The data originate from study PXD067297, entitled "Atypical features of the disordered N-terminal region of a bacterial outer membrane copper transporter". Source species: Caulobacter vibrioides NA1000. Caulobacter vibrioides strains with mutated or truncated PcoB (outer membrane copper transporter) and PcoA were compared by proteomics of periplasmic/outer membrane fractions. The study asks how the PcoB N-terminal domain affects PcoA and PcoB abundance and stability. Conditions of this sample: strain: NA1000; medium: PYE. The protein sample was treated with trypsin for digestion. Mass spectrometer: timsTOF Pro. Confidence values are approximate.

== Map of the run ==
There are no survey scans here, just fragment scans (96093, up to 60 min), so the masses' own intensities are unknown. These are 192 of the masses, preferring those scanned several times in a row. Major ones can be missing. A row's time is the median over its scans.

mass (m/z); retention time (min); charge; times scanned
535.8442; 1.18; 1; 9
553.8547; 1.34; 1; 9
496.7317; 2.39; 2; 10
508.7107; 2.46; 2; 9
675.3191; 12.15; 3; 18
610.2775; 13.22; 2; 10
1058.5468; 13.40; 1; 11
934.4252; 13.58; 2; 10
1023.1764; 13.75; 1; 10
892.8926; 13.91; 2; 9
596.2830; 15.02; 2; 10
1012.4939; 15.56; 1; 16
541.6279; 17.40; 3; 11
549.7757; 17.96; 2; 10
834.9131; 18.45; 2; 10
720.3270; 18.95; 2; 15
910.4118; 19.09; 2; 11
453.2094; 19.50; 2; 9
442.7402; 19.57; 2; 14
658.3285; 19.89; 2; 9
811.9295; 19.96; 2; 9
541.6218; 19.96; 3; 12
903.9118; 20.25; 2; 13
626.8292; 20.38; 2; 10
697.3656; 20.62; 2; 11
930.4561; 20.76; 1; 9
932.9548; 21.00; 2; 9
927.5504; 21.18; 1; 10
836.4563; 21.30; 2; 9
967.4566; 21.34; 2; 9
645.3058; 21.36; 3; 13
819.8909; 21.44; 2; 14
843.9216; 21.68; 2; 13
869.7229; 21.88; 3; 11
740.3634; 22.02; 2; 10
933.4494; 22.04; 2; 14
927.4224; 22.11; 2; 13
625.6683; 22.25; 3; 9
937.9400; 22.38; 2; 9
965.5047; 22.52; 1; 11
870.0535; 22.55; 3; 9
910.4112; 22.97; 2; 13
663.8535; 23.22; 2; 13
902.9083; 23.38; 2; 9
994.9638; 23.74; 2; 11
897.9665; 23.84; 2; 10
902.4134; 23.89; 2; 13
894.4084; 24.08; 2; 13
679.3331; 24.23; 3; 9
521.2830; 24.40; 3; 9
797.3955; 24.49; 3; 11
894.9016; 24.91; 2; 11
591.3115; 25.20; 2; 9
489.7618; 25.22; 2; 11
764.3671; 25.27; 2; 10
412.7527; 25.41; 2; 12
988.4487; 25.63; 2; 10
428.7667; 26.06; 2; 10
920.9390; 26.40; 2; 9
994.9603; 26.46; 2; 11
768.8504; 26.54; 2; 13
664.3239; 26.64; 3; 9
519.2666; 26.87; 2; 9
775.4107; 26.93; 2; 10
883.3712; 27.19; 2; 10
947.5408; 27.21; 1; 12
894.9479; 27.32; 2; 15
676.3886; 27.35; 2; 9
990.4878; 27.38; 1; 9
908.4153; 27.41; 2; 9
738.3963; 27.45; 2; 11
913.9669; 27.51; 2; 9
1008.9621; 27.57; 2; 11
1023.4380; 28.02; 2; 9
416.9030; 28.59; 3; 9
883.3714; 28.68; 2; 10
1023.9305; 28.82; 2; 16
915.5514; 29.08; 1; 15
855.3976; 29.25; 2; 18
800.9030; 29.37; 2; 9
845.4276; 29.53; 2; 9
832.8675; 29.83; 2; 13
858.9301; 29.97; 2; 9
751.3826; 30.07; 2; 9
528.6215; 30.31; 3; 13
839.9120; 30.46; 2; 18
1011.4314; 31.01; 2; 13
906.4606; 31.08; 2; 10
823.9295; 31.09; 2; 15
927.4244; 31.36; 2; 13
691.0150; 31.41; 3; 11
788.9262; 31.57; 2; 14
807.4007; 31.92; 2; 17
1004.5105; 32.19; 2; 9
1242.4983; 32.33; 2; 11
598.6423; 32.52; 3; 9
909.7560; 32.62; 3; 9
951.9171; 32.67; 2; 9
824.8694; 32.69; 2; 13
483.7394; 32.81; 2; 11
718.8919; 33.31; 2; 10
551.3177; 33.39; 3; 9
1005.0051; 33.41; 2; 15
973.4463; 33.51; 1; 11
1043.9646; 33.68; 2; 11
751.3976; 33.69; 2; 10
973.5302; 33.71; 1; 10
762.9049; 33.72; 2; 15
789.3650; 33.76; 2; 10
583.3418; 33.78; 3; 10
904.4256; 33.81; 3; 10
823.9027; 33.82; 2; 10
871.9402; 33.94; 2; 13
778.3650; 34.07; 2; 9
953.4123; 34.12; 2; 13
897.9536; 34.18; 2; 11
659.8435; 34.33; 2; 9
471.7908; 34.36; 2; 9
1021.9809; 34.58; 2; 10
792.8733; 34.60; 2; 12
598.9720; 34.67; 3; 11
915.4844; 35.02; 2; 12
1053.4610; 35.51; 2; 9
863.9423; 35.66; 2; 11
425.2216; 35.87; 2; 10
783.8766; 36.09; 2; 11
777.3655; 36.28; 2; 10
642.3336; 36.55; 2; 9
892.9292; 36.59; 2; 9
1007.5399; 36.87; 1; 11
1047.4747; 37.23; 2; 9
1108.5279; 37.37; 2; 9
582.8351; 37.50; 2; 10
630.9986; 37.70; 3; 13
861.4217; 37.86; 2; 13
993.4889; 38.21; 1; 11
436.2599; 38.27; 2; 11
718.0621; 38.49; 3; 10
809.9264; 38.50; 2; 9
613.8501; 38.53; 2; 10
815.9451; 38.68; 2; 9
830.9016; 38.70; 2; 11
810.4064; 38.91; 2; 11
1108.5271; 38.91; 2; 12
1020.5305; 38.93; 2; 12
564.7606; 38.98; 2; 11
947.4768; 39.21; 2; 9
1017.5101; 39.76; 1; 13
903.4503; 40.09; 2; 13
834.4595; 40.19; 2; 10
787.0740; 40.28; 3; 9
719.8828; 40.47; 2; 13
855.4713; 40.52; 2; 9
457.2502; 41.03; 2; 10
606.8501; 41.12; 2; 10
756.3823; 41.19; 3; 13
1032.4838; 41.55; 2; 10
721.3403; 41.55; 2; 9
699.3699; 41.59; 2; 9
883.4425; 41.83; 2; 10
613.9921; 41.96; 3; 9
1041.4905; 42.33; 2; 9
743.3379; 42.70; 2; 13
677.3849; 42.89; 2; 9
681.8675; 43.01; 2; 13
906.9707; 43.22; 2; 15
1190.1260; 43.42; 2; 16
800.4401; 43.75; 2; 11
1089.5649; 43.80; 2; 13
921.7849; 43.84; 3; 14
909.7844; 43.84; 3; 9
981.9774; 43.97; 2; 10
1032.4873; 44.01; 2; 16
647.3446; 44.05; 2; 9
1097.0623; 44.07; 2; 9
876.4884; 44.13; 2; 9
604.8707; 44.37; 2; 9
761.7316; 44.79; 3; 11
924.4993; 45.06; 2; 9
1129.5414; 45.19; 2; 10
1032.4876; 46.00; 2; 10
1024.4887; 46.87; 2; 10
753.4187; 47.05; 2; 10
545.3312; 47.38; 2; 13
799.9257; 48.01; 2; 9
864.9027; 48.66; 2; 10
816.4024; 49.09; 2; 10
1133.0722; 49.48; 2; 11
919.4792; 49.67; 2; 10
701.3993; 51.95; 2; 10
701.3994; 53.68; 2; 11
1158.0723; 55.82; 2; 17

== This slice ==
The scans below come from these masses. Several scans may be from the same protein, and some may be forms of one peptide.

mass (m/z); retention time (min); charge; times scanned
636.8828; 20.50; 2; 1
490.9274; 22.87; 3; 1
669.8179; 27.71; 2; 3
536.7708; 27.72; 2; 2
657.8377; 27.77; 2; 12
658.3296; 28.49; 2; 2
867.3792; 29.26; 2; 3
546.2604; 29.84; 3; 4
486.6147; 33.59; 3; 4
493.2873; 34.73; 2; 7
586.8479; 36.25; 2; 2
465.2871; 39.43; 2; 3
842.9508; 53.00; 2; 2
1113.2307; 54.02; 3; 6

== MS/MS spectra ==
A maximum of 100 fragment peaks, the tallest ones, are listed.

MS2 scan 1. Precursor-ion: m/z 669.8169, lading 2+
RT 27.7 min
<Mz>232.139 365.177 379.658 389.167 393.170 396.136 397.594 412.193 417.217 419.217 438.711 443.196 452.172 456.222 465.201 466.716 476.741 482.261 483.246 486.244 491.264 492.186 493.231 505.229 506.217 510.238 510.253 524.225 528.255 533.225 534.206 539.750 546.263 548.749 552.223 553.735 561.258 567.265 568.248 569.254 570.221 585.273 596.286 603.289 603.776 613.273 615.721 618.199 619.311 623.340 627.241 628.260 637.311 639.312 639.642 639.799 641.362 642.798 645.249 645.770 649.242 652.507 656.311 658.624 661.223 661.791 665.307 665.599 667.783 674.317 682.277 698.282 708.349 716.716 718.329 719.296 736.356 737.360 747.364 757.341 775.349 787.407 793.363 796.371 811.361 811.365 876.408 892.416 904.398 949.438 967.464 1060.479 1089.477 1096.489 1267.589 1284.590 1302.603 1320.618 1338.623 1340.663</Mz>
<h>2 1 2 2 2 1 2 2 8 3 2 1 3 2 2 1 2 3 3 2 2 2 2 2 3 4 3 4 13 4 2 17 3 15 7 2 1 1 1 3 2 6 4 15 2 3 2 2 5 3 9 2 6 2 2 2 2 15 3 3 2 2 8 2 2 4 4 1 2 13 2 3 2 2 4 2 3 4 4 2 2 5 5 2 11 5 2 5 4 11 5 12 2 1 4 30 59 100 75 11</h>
Assigned peaks: y2 = 232.139, b3 = 396.136, y4 = 417.217, a5 = 524.225, y5-18 = 528.255, b5-18 = 534.206, y11-18^2+ = 539.750, y5 = 546.263, y11^2+ = 548.749, b5 = 552.223, y6-18 = 585.273, y12-18^2+ = 596.286, y6 = 603.289, a6 = 637.311, y7-18 = 656.311, b6 = 665.307, y7 = 674.317, a7 = 708.349, b7-18 = 718.329, b7 = 736.356, b8-18 = 775.349, y8 = 787.407, b8 = 793.363, b9-18 = 904.398, b11-18 = 1089.477, y11 = 1096.489, p = 1338.623
Ranking:
1. ELEGVLAGEGQGR + an aluminium ion in place of three protons (+23.958 Da) (site open) (prob. 90%)
From: Small ribosomal subunit protein uS2 (rpsB, B8GWS3)

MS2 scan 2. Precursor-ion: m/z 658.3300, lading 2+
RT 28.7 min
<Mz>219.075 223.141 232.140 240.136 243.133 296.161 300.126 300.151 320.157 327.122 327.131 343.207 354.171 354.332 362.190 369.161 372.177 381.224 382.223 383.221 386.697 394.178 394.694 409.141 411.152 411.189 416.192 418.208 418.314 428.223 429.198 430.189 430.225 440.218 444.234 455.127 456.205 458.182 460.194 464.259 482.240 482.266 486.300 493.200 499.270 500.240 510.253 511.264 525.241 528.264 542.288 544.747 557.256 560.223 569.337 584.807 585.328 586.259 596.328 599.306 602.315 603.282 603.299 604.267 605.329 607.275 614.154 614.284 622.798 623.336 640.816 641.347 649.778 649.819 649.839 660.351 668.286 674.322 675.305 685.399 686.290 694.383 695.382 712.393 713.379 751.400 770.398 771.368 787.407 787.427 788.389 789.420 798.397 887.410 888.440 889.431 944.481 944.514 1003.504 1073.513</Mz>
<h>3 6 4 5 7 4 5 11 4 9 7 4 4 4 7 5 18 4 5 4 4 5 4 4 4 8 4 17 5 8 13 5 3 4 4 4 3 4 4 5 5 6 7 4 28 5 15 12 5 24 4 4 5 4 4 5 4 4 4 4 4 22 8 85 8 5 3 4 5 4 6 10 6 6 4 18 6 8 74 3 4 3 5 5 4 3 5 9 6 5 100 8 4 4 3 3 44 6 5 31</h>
Assigned peaks: y2 = 232.140, b2 = 243.133, b3-18 = 354.171, b3 = 372.177, y8^2+ = 394.694, b4-18 = 411.189, y4 = 418.208, b4 = 429.198, y9^2+ = 444.234, b5-18 = 510.253, b5 = 528.264, y12-18^2+ = 584.807, y6-18 = 586.259, y6 = 604.267, b6-18 = 623.336, b6 = 641.347, p-17^2+ = 649.819, y7 = 675.305, b7-18 = 694.383, b7 = 712.393, b8-18 = 751.400, y8-17 = 771.368, y8 = 788.389, y10 = 944.481, y11 = 1073.513
Ranking:
1. ELEGVLAGEGQ(deam)GR (prob. 98%)
From: Small ribosomal subunit protein uS2 (rpsB, B8GWS3)

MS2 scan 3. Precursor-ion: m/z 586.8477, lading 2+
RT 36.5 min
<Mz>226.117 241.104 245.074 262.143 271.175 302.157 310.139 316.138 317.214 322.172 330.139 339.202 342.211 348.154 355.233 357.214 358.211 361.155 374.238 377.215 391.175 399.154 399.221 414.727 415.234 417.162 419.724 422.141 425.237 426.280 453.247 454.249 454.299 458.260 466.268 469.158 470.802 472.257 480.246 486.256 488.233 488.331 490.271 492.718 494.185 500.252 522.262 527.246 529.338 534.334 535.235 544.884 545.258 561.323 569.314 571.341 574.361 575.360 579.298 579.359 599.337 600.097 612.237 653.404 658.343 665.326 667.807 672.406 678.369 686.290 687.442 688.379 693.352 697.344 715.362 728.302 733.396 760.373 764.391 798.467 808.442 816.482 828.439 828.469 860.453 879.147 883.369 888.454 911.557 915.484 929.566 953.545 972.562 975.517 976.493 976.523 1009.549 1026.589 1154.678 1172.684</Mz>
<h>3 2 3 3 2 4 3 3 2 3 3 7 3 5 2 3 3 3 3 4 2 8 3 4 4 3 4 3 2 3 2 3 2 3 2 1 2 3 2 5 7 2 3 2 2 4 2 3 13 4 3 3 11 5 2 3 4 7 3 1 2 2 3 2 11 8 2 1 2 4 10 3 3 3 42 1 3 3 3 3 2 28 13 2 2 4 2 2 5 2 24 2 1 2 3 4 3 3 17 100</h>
Assigned peaks: b2-18 = 226.117, y3 = 317.214, b3-18 = 339.202, b3 = 357.214, y4 = 374.238, a4 = 458.260, b4 = 486.256, y10^2+ = 529.338, a5 = 571.341, y6 = 574.361, b5 = 599.337, y7 = 687.442, y8-18 = 798.467, y8 = 816.482, y9-18 = 911.557, y9 = 929.566, b10-17 = 1009.549, b10 = 1026.589, p = 1172.684
Ranking:
1. DKLELSLGGIK (prob. 99%)
From: Small ribosomal subunit protein uS2 (rpsB, B8GWS3)

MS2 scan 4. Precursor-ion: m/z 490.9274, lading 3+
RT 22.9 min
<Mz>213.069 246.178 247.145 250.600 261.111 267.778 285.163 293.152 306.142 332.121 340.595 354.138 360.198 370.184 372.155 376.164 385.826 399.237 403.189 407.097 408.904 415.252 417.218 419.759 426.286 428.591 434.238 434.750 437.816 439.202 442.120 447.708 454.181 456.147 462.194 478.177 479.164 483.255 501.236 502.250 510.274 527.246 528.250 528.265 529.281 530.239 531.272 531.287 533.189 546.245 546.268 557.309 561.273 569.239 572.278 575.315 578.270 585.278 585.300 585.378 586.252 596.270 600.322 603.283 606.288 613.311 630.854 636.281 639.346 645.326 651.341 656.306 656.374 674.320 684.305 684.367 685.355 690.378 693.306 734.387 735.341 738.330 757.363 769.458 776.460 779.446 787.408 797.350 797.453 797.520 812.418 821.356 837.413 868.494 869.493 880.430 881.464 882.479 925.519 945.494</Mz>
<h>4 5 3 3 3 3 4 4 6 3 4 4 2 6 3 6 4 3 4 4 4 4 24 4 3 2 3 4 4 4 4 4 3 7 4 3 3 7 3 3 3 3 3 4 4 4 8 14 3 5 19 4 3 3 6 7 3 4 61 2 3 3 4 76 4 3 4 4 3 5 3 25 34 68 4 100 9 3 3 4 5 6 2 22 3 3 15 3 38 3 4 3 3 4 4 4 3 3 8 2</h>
Against scan 1, this peptide measures about 132.14 Da heavier. Shared peaks include scan 1's y4, y5, y6, y7 and y8. Moved by the same mass: scan 1's b5 to 684.367 (b6 here), b6 to 797.453 (b7 here), b7 to 868.494 (b8 here), b8 to 925.519 (b9 here).
Assigned peaks: b5^2+ = 293.152, y3 = 360.198, internal GEGQ = 372.155, b3 = 399.237, y4 = 417.218, b8^2+ = 434.750, b4-18 = 510.274, y5-18 = 528.250, y11-17^2+ = 528.265, y5 = 546.268, a5 = 557.309, y6-18 = 585.278, b5 = 585.300, y6-17 = 586.252, y6 = 603.283, y7-18 = 656.306, a6 = 656.374, y7 = 674.320, b6 = 684.367, a7 = 769.458, b7-18 = 779.446, y8 = 787.408, b7 = 797.453, b8 = 868.494, b8 isotope = 869.493, b9 = 925.519
Ranking:
1. RELEGVLAGEGQGR (prob. 99%)
From: Small ribosomal subunit protein uS2 (rpsB, B8GWS3)

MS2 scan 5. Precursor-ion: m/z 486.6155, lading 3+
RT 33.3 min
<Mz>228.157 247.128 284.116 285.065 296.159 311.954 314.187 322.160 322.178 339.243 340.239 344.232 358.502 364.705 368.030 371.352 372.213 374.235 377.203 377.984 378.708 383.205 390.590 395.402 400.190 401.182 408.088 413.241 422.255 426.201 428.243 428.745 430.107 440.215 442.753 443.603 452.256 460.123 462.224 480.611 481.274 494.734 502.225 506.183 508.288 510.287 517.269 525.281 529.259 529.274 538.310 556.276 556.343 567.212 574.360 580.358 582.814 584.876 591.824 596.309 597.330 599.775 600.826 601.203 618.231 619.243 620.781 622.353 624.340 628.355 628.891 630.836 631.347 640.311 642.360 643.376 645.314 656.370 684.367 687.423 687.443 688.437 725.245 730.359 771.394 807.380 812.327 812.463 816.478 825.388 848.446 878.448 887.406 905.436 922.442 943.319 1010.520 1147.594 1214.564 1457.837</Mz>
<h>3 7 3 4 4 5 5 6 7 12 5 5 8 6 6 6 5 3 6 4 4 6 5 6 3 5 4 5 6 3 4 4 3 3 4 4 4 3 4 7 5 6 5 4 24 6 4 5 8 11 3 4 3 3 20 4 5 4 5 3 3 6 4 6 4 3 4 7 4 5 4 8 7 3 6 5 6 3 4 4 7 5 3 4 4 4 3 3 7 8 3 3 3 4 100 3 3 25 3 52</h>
Relative to scan 3, this peptide measures about 285.14 Da heavier. The peaks in common include that scan's y4, y6, y7 and y8. Moved by the same mass: scan 3's b3 to 642.360 (b5 here), b4 to 771.394 (b6 here).
Assigned peaks: y4 = 374.235, b6-18^2+ = 377.203, b3 = 401.182, b7^2+ = 442.753, y12^3+ = 443.603, p-18^3+ = 480.611, b4 = 529.274, y6-18 = 556.343, y6 = 574.360, b5-18 = 624.340, b5 = 642.360, b12^2+ = 656.370, y7 = 687.443, b6 = 771.394, y8 = 816.478, p = 1457.837
Ranking:
1. ERDKLELSLGGIK (prob. 90%)
From: Small ribosomal subunit protein uS2 (rpsB, B8GWS3)

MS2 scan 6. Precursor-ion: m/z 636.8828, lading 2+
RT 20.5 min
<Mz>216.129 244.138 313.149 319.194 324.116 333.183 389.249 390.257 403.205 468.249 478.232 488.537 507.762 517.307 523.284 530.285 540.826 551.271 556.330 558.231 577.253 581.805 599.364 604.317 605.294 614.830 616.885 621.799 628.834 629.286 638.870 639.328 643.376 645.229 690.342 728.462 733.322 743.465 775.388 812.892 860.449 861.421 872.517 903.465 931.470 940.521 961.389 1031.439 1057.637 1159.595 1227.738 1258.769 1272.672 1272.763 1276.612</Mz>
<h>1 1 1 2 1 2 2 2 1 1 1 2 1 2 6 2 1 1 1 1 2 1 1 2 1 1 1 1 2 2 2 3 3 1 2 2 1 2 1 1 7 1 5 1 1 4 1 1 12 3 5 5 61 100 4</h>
Assigned peaks: y3 = 389.249, y4 = 517.307, b4 = 530.285, b9-18^2+ = 540.826, b5 = 643.376, y6 = 743.465, y7 = 872.517, y8 = 1057.637, p = 1272.763
Ranking:
1. SKK(cam)ELLQLTR (prob. 40%)
From: Small ribosomal subunit protein uS2 (rpsB, B8GWS3), if the peptide is right

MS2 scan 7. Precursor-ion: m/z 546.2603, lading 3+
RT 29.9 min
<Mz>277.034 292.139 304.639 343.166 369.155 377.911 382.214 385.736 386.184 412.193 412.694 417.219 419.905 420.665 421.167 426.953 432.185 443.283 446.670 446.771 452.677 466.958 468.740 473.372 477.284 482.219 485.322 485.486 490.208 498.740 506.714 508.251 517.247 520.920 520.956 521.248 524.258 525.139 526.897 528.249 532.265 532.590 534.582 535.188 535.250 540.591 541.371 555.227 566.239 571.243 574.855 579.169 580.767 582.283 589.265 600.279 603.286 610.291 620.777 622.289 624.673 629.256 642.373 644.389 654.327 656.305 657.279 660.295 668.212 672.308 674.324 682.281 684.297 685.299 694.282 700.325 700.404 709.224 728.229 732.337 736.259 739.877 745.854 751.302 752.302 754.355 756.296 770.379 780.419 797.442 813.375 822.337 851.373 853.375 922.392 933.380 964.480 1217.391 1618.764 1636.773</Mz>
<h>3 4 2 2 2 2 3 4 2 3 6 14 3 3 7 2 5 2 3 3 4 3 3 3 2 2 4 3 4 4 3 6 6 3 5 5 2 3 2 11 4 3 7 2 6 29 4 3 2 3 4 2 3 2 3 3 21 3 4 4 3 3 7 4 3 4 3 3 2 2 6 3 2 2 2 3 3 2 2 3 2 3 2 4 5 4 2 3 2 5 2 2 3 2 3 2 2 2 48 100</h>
Assigned peaks: y3-17 = 343.166, b3-17 = 382.214, y4 = 417.219, b8^2+ = 482.219, y5-18 = 528.249, p-17^3+ = 540.591, y6 = 603.286, y7-18 = 656.305, y7 = 674.324, y13^2+ = 684.297, b5 = 694.282, b6 = 751.302, y8-17 = 770.379, p = 1636.773
Ranking:
1. LRELEGVLAGEGQGR, carrying an iron(III) ion in place of three protons (+52.911 Da) at an undetermined site (prob. 40%)
From: Small ribosomal subunit protein uS2 (rpsB, B8GWS3), if the peptide is right

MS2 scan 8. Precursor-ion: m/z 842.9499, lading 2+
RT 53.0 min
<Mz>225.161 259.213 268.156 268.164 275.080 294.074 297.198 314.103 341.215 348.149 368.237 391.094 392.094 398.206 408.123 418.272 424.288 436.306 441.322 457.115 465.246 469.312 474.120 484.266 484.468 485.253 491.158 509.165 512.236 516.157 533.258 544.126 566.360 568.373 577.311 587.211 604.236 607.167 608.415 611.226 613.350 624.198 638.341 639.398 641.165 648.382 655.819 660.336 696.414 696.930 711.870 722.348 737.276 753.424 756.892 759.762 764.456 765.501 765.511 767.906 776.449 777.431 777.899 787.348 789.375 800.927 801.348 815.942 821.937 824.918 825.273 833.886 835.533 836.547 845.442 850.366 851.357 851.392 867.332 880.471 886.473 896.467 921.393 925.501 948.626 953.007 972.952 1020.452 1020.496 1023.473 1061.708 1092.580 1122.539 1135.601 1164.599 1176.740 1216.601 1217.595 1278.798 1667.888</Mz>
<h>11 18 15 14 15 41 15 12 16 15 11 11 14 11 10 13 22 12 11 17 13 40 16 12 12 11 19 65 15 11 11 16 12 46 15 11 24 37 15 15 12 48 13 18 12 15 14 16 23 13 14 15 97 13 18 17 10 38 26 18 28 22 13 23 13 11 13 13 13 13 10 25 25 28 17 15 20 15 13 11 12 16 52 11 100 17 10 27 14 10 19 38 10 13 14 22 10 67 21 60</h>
Assigned peaks: b2-17 = 225.161, y2 = 294.074, internal LNI = 341.215, y3-17 = 391.094, y3 = 408.123, b8^2+ = 418.272, b4 = 469.312, y4-18 = 491.158, y4 = 509.165, b5 = 566.360, y5-17 = 607.167, y5 = 624.198, b12^2+ = 639.398, b13^2+ = 696.414, y6 = 737.276, b14-17^2+ = 767.906, b8 = 835.533, y7 = 850.366, y8 = 921.393, b9 = 948.626, y9 = 1020.452, b10 = 1061.708, b11 = 1176.740, y11 = 1216.601
Ranking:
1. KLNIPVVAILDTNC(cam)D (prob. 99%)
From: Small ribosomal subunit protein uS2 (rpsB, B8GWS3)

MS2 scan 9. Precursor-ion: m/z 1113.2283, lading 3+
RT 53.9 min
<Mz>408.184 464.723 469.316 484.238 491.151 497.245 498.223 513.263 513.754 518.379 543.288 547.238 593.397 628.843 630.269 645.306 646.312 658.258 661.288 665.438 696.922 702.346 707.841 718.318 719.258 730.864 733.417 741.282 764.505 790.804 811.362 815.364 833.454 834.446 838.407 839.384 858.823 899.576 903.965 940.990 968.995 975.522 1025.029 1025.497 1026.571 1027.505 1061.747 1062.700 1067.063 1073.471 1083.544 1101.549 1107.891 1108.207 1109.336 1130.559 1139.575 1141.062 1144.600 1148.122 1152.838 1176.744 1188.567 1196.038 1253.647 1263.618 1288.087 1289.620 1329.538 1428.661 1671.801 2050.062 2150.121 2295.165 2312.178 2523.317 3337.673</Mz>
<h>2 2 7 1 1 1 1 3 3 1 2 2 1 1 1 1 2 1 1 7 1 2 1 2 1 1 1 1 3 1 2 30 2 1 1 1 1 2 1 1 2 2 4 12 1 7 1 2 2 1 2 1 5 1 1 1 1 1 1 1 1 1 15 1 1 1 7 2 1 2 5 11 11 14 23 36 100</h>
Assigned peaks: y8^2+ = 408.184, y9^2+ = 464.723, b4 = 469.316, internal PDGIT = 484.238, y10^2+ = 513.263, y5 = 547.238, y12^2+ = 645.306, y6 = 661.288, b6 = 665.438, y7 = 718.318, b7 = 764.505, y8 = 815.364, b19^2+ = 1025.029, y10 = 1025.497, b20-17^2+ = 1067.063, b11 = 1176.744, y11 = 1188.567, b23-17^2+ = 1253.647, y12 = 1289.620, y16 = 1671.801, b20 = 2150.121, b21-18 = 2295.165, b23 = 2523.317, p = 3337.673
Ranking:
1. KLNIPVVAILDTNC(cam)DPDGITYPIPGNDDAAR (prob. 90%)
From: Small ribosomal subunit protein uS2 (rpsB, B8GWS3)

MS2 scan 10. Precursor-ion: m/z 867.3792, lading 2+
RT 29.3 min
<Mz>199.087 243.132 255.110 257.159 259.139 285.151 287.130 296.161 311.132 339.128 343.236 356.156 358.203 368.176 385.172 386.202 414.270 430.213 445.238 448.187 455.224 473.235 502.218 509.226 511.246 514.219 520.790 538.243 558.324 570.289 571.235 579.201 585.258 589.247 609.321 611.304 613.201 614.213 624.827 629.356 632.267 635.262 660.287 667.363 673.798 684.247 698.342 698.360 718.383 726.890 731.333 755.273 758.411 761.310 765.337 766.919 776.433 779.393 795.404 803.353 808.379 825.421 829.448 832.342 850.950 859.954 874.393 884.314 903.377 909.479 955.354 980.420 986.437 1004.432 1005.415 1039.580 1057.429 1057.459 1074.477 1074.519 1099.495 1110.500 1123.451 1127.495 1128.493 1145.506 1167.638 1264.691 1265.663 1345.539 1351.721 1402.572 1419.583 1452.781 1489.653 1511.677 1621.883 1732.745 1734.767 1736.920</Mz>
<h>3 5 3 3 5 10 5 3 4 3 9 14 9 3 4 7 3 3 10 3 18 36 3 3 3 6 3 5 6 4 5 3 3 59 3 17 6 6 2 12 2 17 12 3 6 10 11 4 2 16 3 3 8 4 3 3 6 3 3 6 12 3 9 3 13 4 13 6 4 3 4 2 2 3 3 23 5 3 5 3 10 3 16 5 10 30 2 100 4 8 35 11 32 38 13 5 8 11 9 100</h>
Assigned peaks: b2 = 243.132, b3-18 = 296.161, y6-18 = 571.235, y6 = 589.247, b6 = 635.262, y7 = 660.287, y8 = 731.333, b8 = 803.353, b9 = 874.393, b11 = 1074.477, y12 = 1099.495, b12-18 = 1127.495, b12 = 1145.506, y15-18 = 1402.572, b16-18 = 1511.677
Ranking:
1. ELAPEAPAAEAAPESAEG, carrying an aluminium ion in place of three protons (+23.958 Da) at an undetermined site (prob. 40%)
From: Small ribosomal subunit protein uS2 (rpsB, B8GWS3), if the peptide is right

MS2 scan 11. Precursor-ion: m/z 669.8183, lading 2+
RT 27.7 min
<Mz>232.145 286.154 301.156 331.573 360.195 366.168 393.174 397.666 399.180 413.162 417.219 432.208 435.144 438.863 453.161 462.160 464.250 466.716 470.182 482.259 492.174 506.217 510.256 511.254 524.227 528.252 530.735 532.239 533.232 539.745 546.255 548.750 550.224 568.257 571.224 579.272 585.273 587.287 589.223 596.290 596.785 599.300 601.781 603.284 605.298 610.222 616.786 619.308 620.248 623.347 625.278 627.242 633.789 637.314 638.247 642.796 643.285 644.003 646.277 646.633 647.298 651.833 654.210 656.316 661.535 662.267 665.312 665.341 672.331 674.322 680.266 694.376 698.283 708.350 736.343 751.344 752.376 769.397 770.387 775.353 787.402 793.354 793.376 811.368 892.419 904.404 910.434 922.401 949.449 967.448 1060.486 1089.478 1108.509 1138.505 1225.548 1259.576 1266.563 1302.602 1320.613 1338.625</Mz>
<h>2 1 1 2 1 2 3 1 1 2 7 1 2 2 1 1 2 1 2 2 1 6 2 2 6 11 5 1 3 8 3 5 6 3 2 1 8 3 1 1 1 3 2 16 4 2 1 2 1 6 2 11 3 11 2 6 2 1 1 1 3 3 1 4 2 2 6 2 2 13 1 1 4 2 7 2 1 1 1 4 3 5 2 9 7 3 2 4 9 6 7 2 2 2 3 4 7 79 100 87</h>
Assigned peaks: -
Ranking: unknown

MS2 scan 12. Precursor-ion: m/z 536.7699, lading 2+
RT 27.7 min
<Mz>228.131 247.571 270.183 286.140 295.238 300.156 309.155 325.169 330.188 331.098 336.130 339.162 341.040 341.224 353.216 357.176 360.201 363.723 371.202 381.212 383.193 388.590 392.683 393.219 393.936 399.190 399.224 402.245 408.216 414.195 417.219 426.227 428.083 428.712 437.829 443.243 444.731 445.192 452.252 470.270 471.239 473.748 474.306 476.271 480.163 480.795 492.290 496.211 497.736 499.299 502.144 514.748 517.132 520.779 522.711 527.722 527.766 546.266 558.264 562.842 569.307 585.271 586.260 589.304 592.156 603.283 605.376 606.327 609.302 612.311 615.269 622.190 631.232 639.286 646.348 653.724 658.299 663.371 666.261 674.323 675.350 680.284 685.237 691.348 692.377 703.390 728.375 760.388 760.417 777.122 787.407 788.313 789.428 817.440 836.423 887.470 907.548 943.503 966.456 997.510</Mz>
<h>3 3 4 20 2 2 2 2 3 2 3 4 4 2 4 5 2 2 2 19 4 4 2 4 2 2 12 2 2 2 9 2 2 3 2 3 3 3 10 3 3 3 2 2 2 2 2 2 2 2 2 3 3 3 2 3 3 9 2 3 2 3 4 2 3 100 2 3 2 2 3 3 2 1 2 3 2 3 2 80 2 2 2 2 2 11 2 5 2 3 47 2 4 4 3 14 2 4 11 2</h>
Against scan 4, this peptide measures about 398.24 Da lighter. Recurring here: scan 4's y3, y4, y5, y6, y7 and y8. Shifted by that mass: scan 4's b6 to 286.140 (b3 here), b7 to 399.224 (b4 here), b8 to 470.270 (b5 here).
Assigned peaks: internal GVL = 270.183, b3 = 286.140, y3 = 360.201, b4-18 = 381.212, b4 = 399.224, y4 = 417.219, b5-18 = 452.252, b5 = 470.270, p-18^2+ = 527.766, y5 = 546.266, y6-18 = 585.271, y6-17 = 586.260, y6 = 603.283, y7 = 674.323, y8 = 787.407, y10 = 943.503
Ranking:
1. EGVLAGEGQGR (prob. 99%)
From: Small ribosomal subunit protein uS2 (rpsB, B8GWS3)

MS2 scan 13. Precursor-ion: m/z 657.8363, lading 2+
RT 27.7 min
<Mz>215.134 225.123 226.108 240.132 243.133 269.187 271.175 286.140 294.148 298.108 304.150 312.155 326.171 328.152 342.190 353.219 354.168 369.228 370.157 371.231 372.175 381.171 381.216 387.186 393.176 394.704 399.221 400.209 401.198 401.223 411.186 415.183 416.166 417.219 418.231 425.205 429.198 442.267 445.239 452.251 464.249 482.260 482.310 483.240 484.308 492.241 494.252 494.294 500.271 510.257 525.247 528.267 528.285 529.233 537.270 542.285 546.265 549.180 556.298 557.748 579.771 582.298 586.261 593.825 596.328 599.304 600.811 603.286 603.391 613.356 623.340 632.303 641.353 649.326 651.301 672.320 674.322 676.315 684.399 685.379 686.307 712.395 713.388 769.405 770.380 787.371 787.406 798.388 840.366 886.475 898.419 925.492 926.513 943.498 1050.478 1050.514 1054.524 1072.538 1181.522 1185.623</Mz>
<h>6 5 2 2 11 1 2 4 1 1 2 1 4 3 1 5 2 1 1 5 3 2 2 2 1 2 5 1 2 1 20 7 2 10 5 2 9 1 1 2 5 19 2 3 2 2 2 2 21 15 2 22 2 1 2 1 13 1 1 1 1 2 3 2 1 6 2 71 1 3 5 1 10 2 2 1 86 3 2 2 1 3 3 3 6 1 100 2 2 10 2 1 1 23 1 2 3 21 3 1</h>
Relative to scan 2, this peptide measures about 0.99 Da lighter. Shared peaks include that scan's b2, b3, b4, b5, b6 and b7. Shifted by that mass: scan 2's y4 to 417.219, y6 to 603.286, y7 to 674.322, y8 to 787.406, y10 to 943.498.
Assigned peaks: b2-18 = 225.123, b2 = 243.133, internal EGV = 286.140, y3-18 = 342.190, b3-18 = 354.168, b3 = 372.175, internal LEGV = 399.221, b4-18 = 411.186, y4 = 417.219, b4 = 429.198, a5 = 500.271, b5-18 = 510.257, b5 = 528.267, y5-17 = 529.233, y5 = 546.265, y6-17 = 586.261, y6 = 603.286, a6 = 613.356, b6-18 = 623.340, b6 = 641.353, p-17^2+ = 649.326, y7 = 674.322, b7 = 712.395, b8 = 769.405, y8-17 = 770.380, y8 = 787.406, y9 = 886.475, y10-18 = 925.492, y10 = 943.498, y11-18 = 1054.524, y11 = 1072.538, y12 = 1185.623
Ranking:
1. ELEGVLAGEGQGR (prob. 99%)
From: Small ribosomal subunit protein uS2 (rpsB, B8GWS3)

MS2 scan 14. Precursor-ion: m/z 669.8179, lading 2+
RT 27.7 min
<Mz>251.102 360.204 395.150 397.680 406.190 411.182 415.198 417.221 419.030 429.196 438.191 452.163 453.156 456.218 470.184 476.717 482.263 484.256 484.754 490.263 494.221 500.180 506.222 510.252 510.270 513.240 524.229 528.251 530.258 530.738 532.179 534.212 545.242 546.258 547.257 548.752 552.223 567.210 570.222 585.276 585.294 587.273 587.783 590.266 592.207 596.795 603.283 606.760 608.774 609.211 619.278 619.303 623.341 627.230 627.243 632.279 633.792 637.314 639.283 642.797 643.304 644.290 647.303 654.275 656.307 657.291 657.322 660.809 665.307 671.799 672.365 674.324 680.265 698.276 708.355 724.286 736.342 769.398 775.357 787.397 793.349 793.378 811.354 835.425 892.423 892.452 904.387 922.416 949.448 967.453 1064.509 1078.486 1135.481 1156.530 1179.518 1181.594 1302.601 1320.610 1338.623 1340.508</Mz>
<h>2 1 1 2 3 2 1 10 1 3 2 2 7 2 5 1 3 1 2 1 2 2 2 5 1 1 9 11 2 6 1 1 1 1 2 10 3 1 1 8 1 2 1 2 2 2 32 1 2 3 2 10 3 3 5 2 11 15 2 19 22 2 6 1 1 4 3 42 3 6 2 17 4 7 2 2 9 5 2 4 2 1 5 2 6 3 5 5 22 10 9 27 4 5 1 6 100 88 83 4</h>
Assigned peaks: -
Ranking: unidentified

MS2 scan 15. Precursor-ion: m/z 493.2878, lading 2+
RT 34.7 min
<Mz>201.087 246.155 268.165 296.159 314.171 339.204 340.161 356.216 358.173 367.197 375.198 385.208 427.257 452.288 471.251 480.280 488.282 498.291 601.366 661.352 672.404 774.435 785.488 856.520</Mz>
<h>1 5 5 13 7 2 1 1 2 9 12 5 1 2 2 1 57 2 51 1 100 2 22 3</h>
Assigned peaks: b2 = 201.087, y2 = 246.155, b3-18 = 296.159, b3 = 314.171, internal ILE = 356.216, y3-17 = 358.173, b4-18 = 367.197, y3 = 375.198, b4 = 385.208, internal AILE = 427.257, y4-17 = 471.251, b5-18 = 480.280, y4 = 488.282, b5 = 498.291, y5 = 601.366, y6 = 672.404, y7 = 785.488, y8 = 856.520
Ranking:
1. EAIAILEAR (prob. 99%)
From: Small ribosomal subunit protein uS2 (rpsB, B8GWS3)

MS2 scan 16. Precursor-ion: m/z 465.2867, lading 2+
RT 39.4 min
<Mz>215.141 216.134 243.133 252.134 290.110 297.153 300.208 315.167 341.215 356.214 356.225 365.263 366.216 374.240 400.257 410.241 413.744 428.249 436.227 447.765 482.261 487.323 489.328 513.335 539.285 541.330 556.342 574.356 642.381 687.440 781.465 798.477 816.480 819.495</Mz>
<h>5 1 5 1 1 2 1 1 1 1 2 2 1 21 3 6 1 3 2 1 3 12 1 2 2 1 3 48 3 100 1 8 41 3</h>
Against scan 3, the neutral mass is about 243.12 Da lighter. Shared peaks include that scan's y4, y6, y7 and y8. Shifted by that mass: that scan's b4 to 243.133 (b2 here), b5 to 356.214 (b3 here).
Assigned peaks: a2 = 215.141, b2 = 243.133, internal SLGG = 315.167, internal LGGI = 341.215, b3 = 356.214, y4 = 374.240, y5 = 487.323, b5 = 556.342, y6 = 574.356, y7 = 687.440, y8-18 = 798.477, y8 = 816.480
Ranking:
1. LELSLGGIK (prob. 99%)
From: Small ribosomal subunit protein uS2 (rpsB, B8GWS3)

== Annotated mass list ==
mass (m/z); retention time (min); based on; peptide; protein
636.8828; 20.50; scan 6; SKK(cam)ELLQLTR (only a guess); rpsB, if the peptide is right
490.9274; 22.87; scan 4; RELEGVLAGEGQGR; rpsB
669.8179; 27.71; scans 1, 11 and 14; ELEGVLAGEGQGR plus an aluminium ion in place of three protons (+23.958 Da), site not determined; rpsB
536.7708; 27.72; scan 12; EGVLAGEGQGR; rpsB
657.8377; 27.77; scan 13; ELEGVLAGEGQGR; rpsB
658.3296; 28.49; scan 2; ELEGVLAGEGQ(deam)GR; rpsB
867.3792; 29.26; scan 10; ELAPEAPAAEAAPESAEG, carrying an aluminium ion in place of three protons (+23.958 Da) at an undetermined site (only a guess); rpsB, if the peptide is right
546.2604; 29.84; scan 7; LRELEGVLAGEGQGR with an iron(III) ion in place of three protons (+52.911 Da); the site is not settled (only a guess); rpsB, if the peptide is right
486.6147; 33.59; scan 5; ERDKLELSLGGIK; rpsB
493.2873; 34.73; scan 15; EAIAILEAR; rpsB
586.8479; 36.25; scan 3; DKLELSLGGIK; rpsB
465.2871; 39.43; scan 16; LELSLGGIK; rpsB
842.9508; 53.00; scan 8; KLNIPVVAILDTNC(cam)D; rpsB
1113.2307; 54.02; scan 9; KLNIPVVAILDTNC(cam)DPDGITYPIPGNDDAAR; rpsB

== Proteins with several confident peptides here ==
- Scans 1, 2, 3, 4, 5, 8, 9, 12, 13, 15 and 16: 9 peptides of Small ribosomal subunit protein uS2 (rpsB, B8GWS3). These scans cover residues 117-130, 141-153 and 170-209 of its 268 residues. Scans 6, 7 and 10 may belong here too.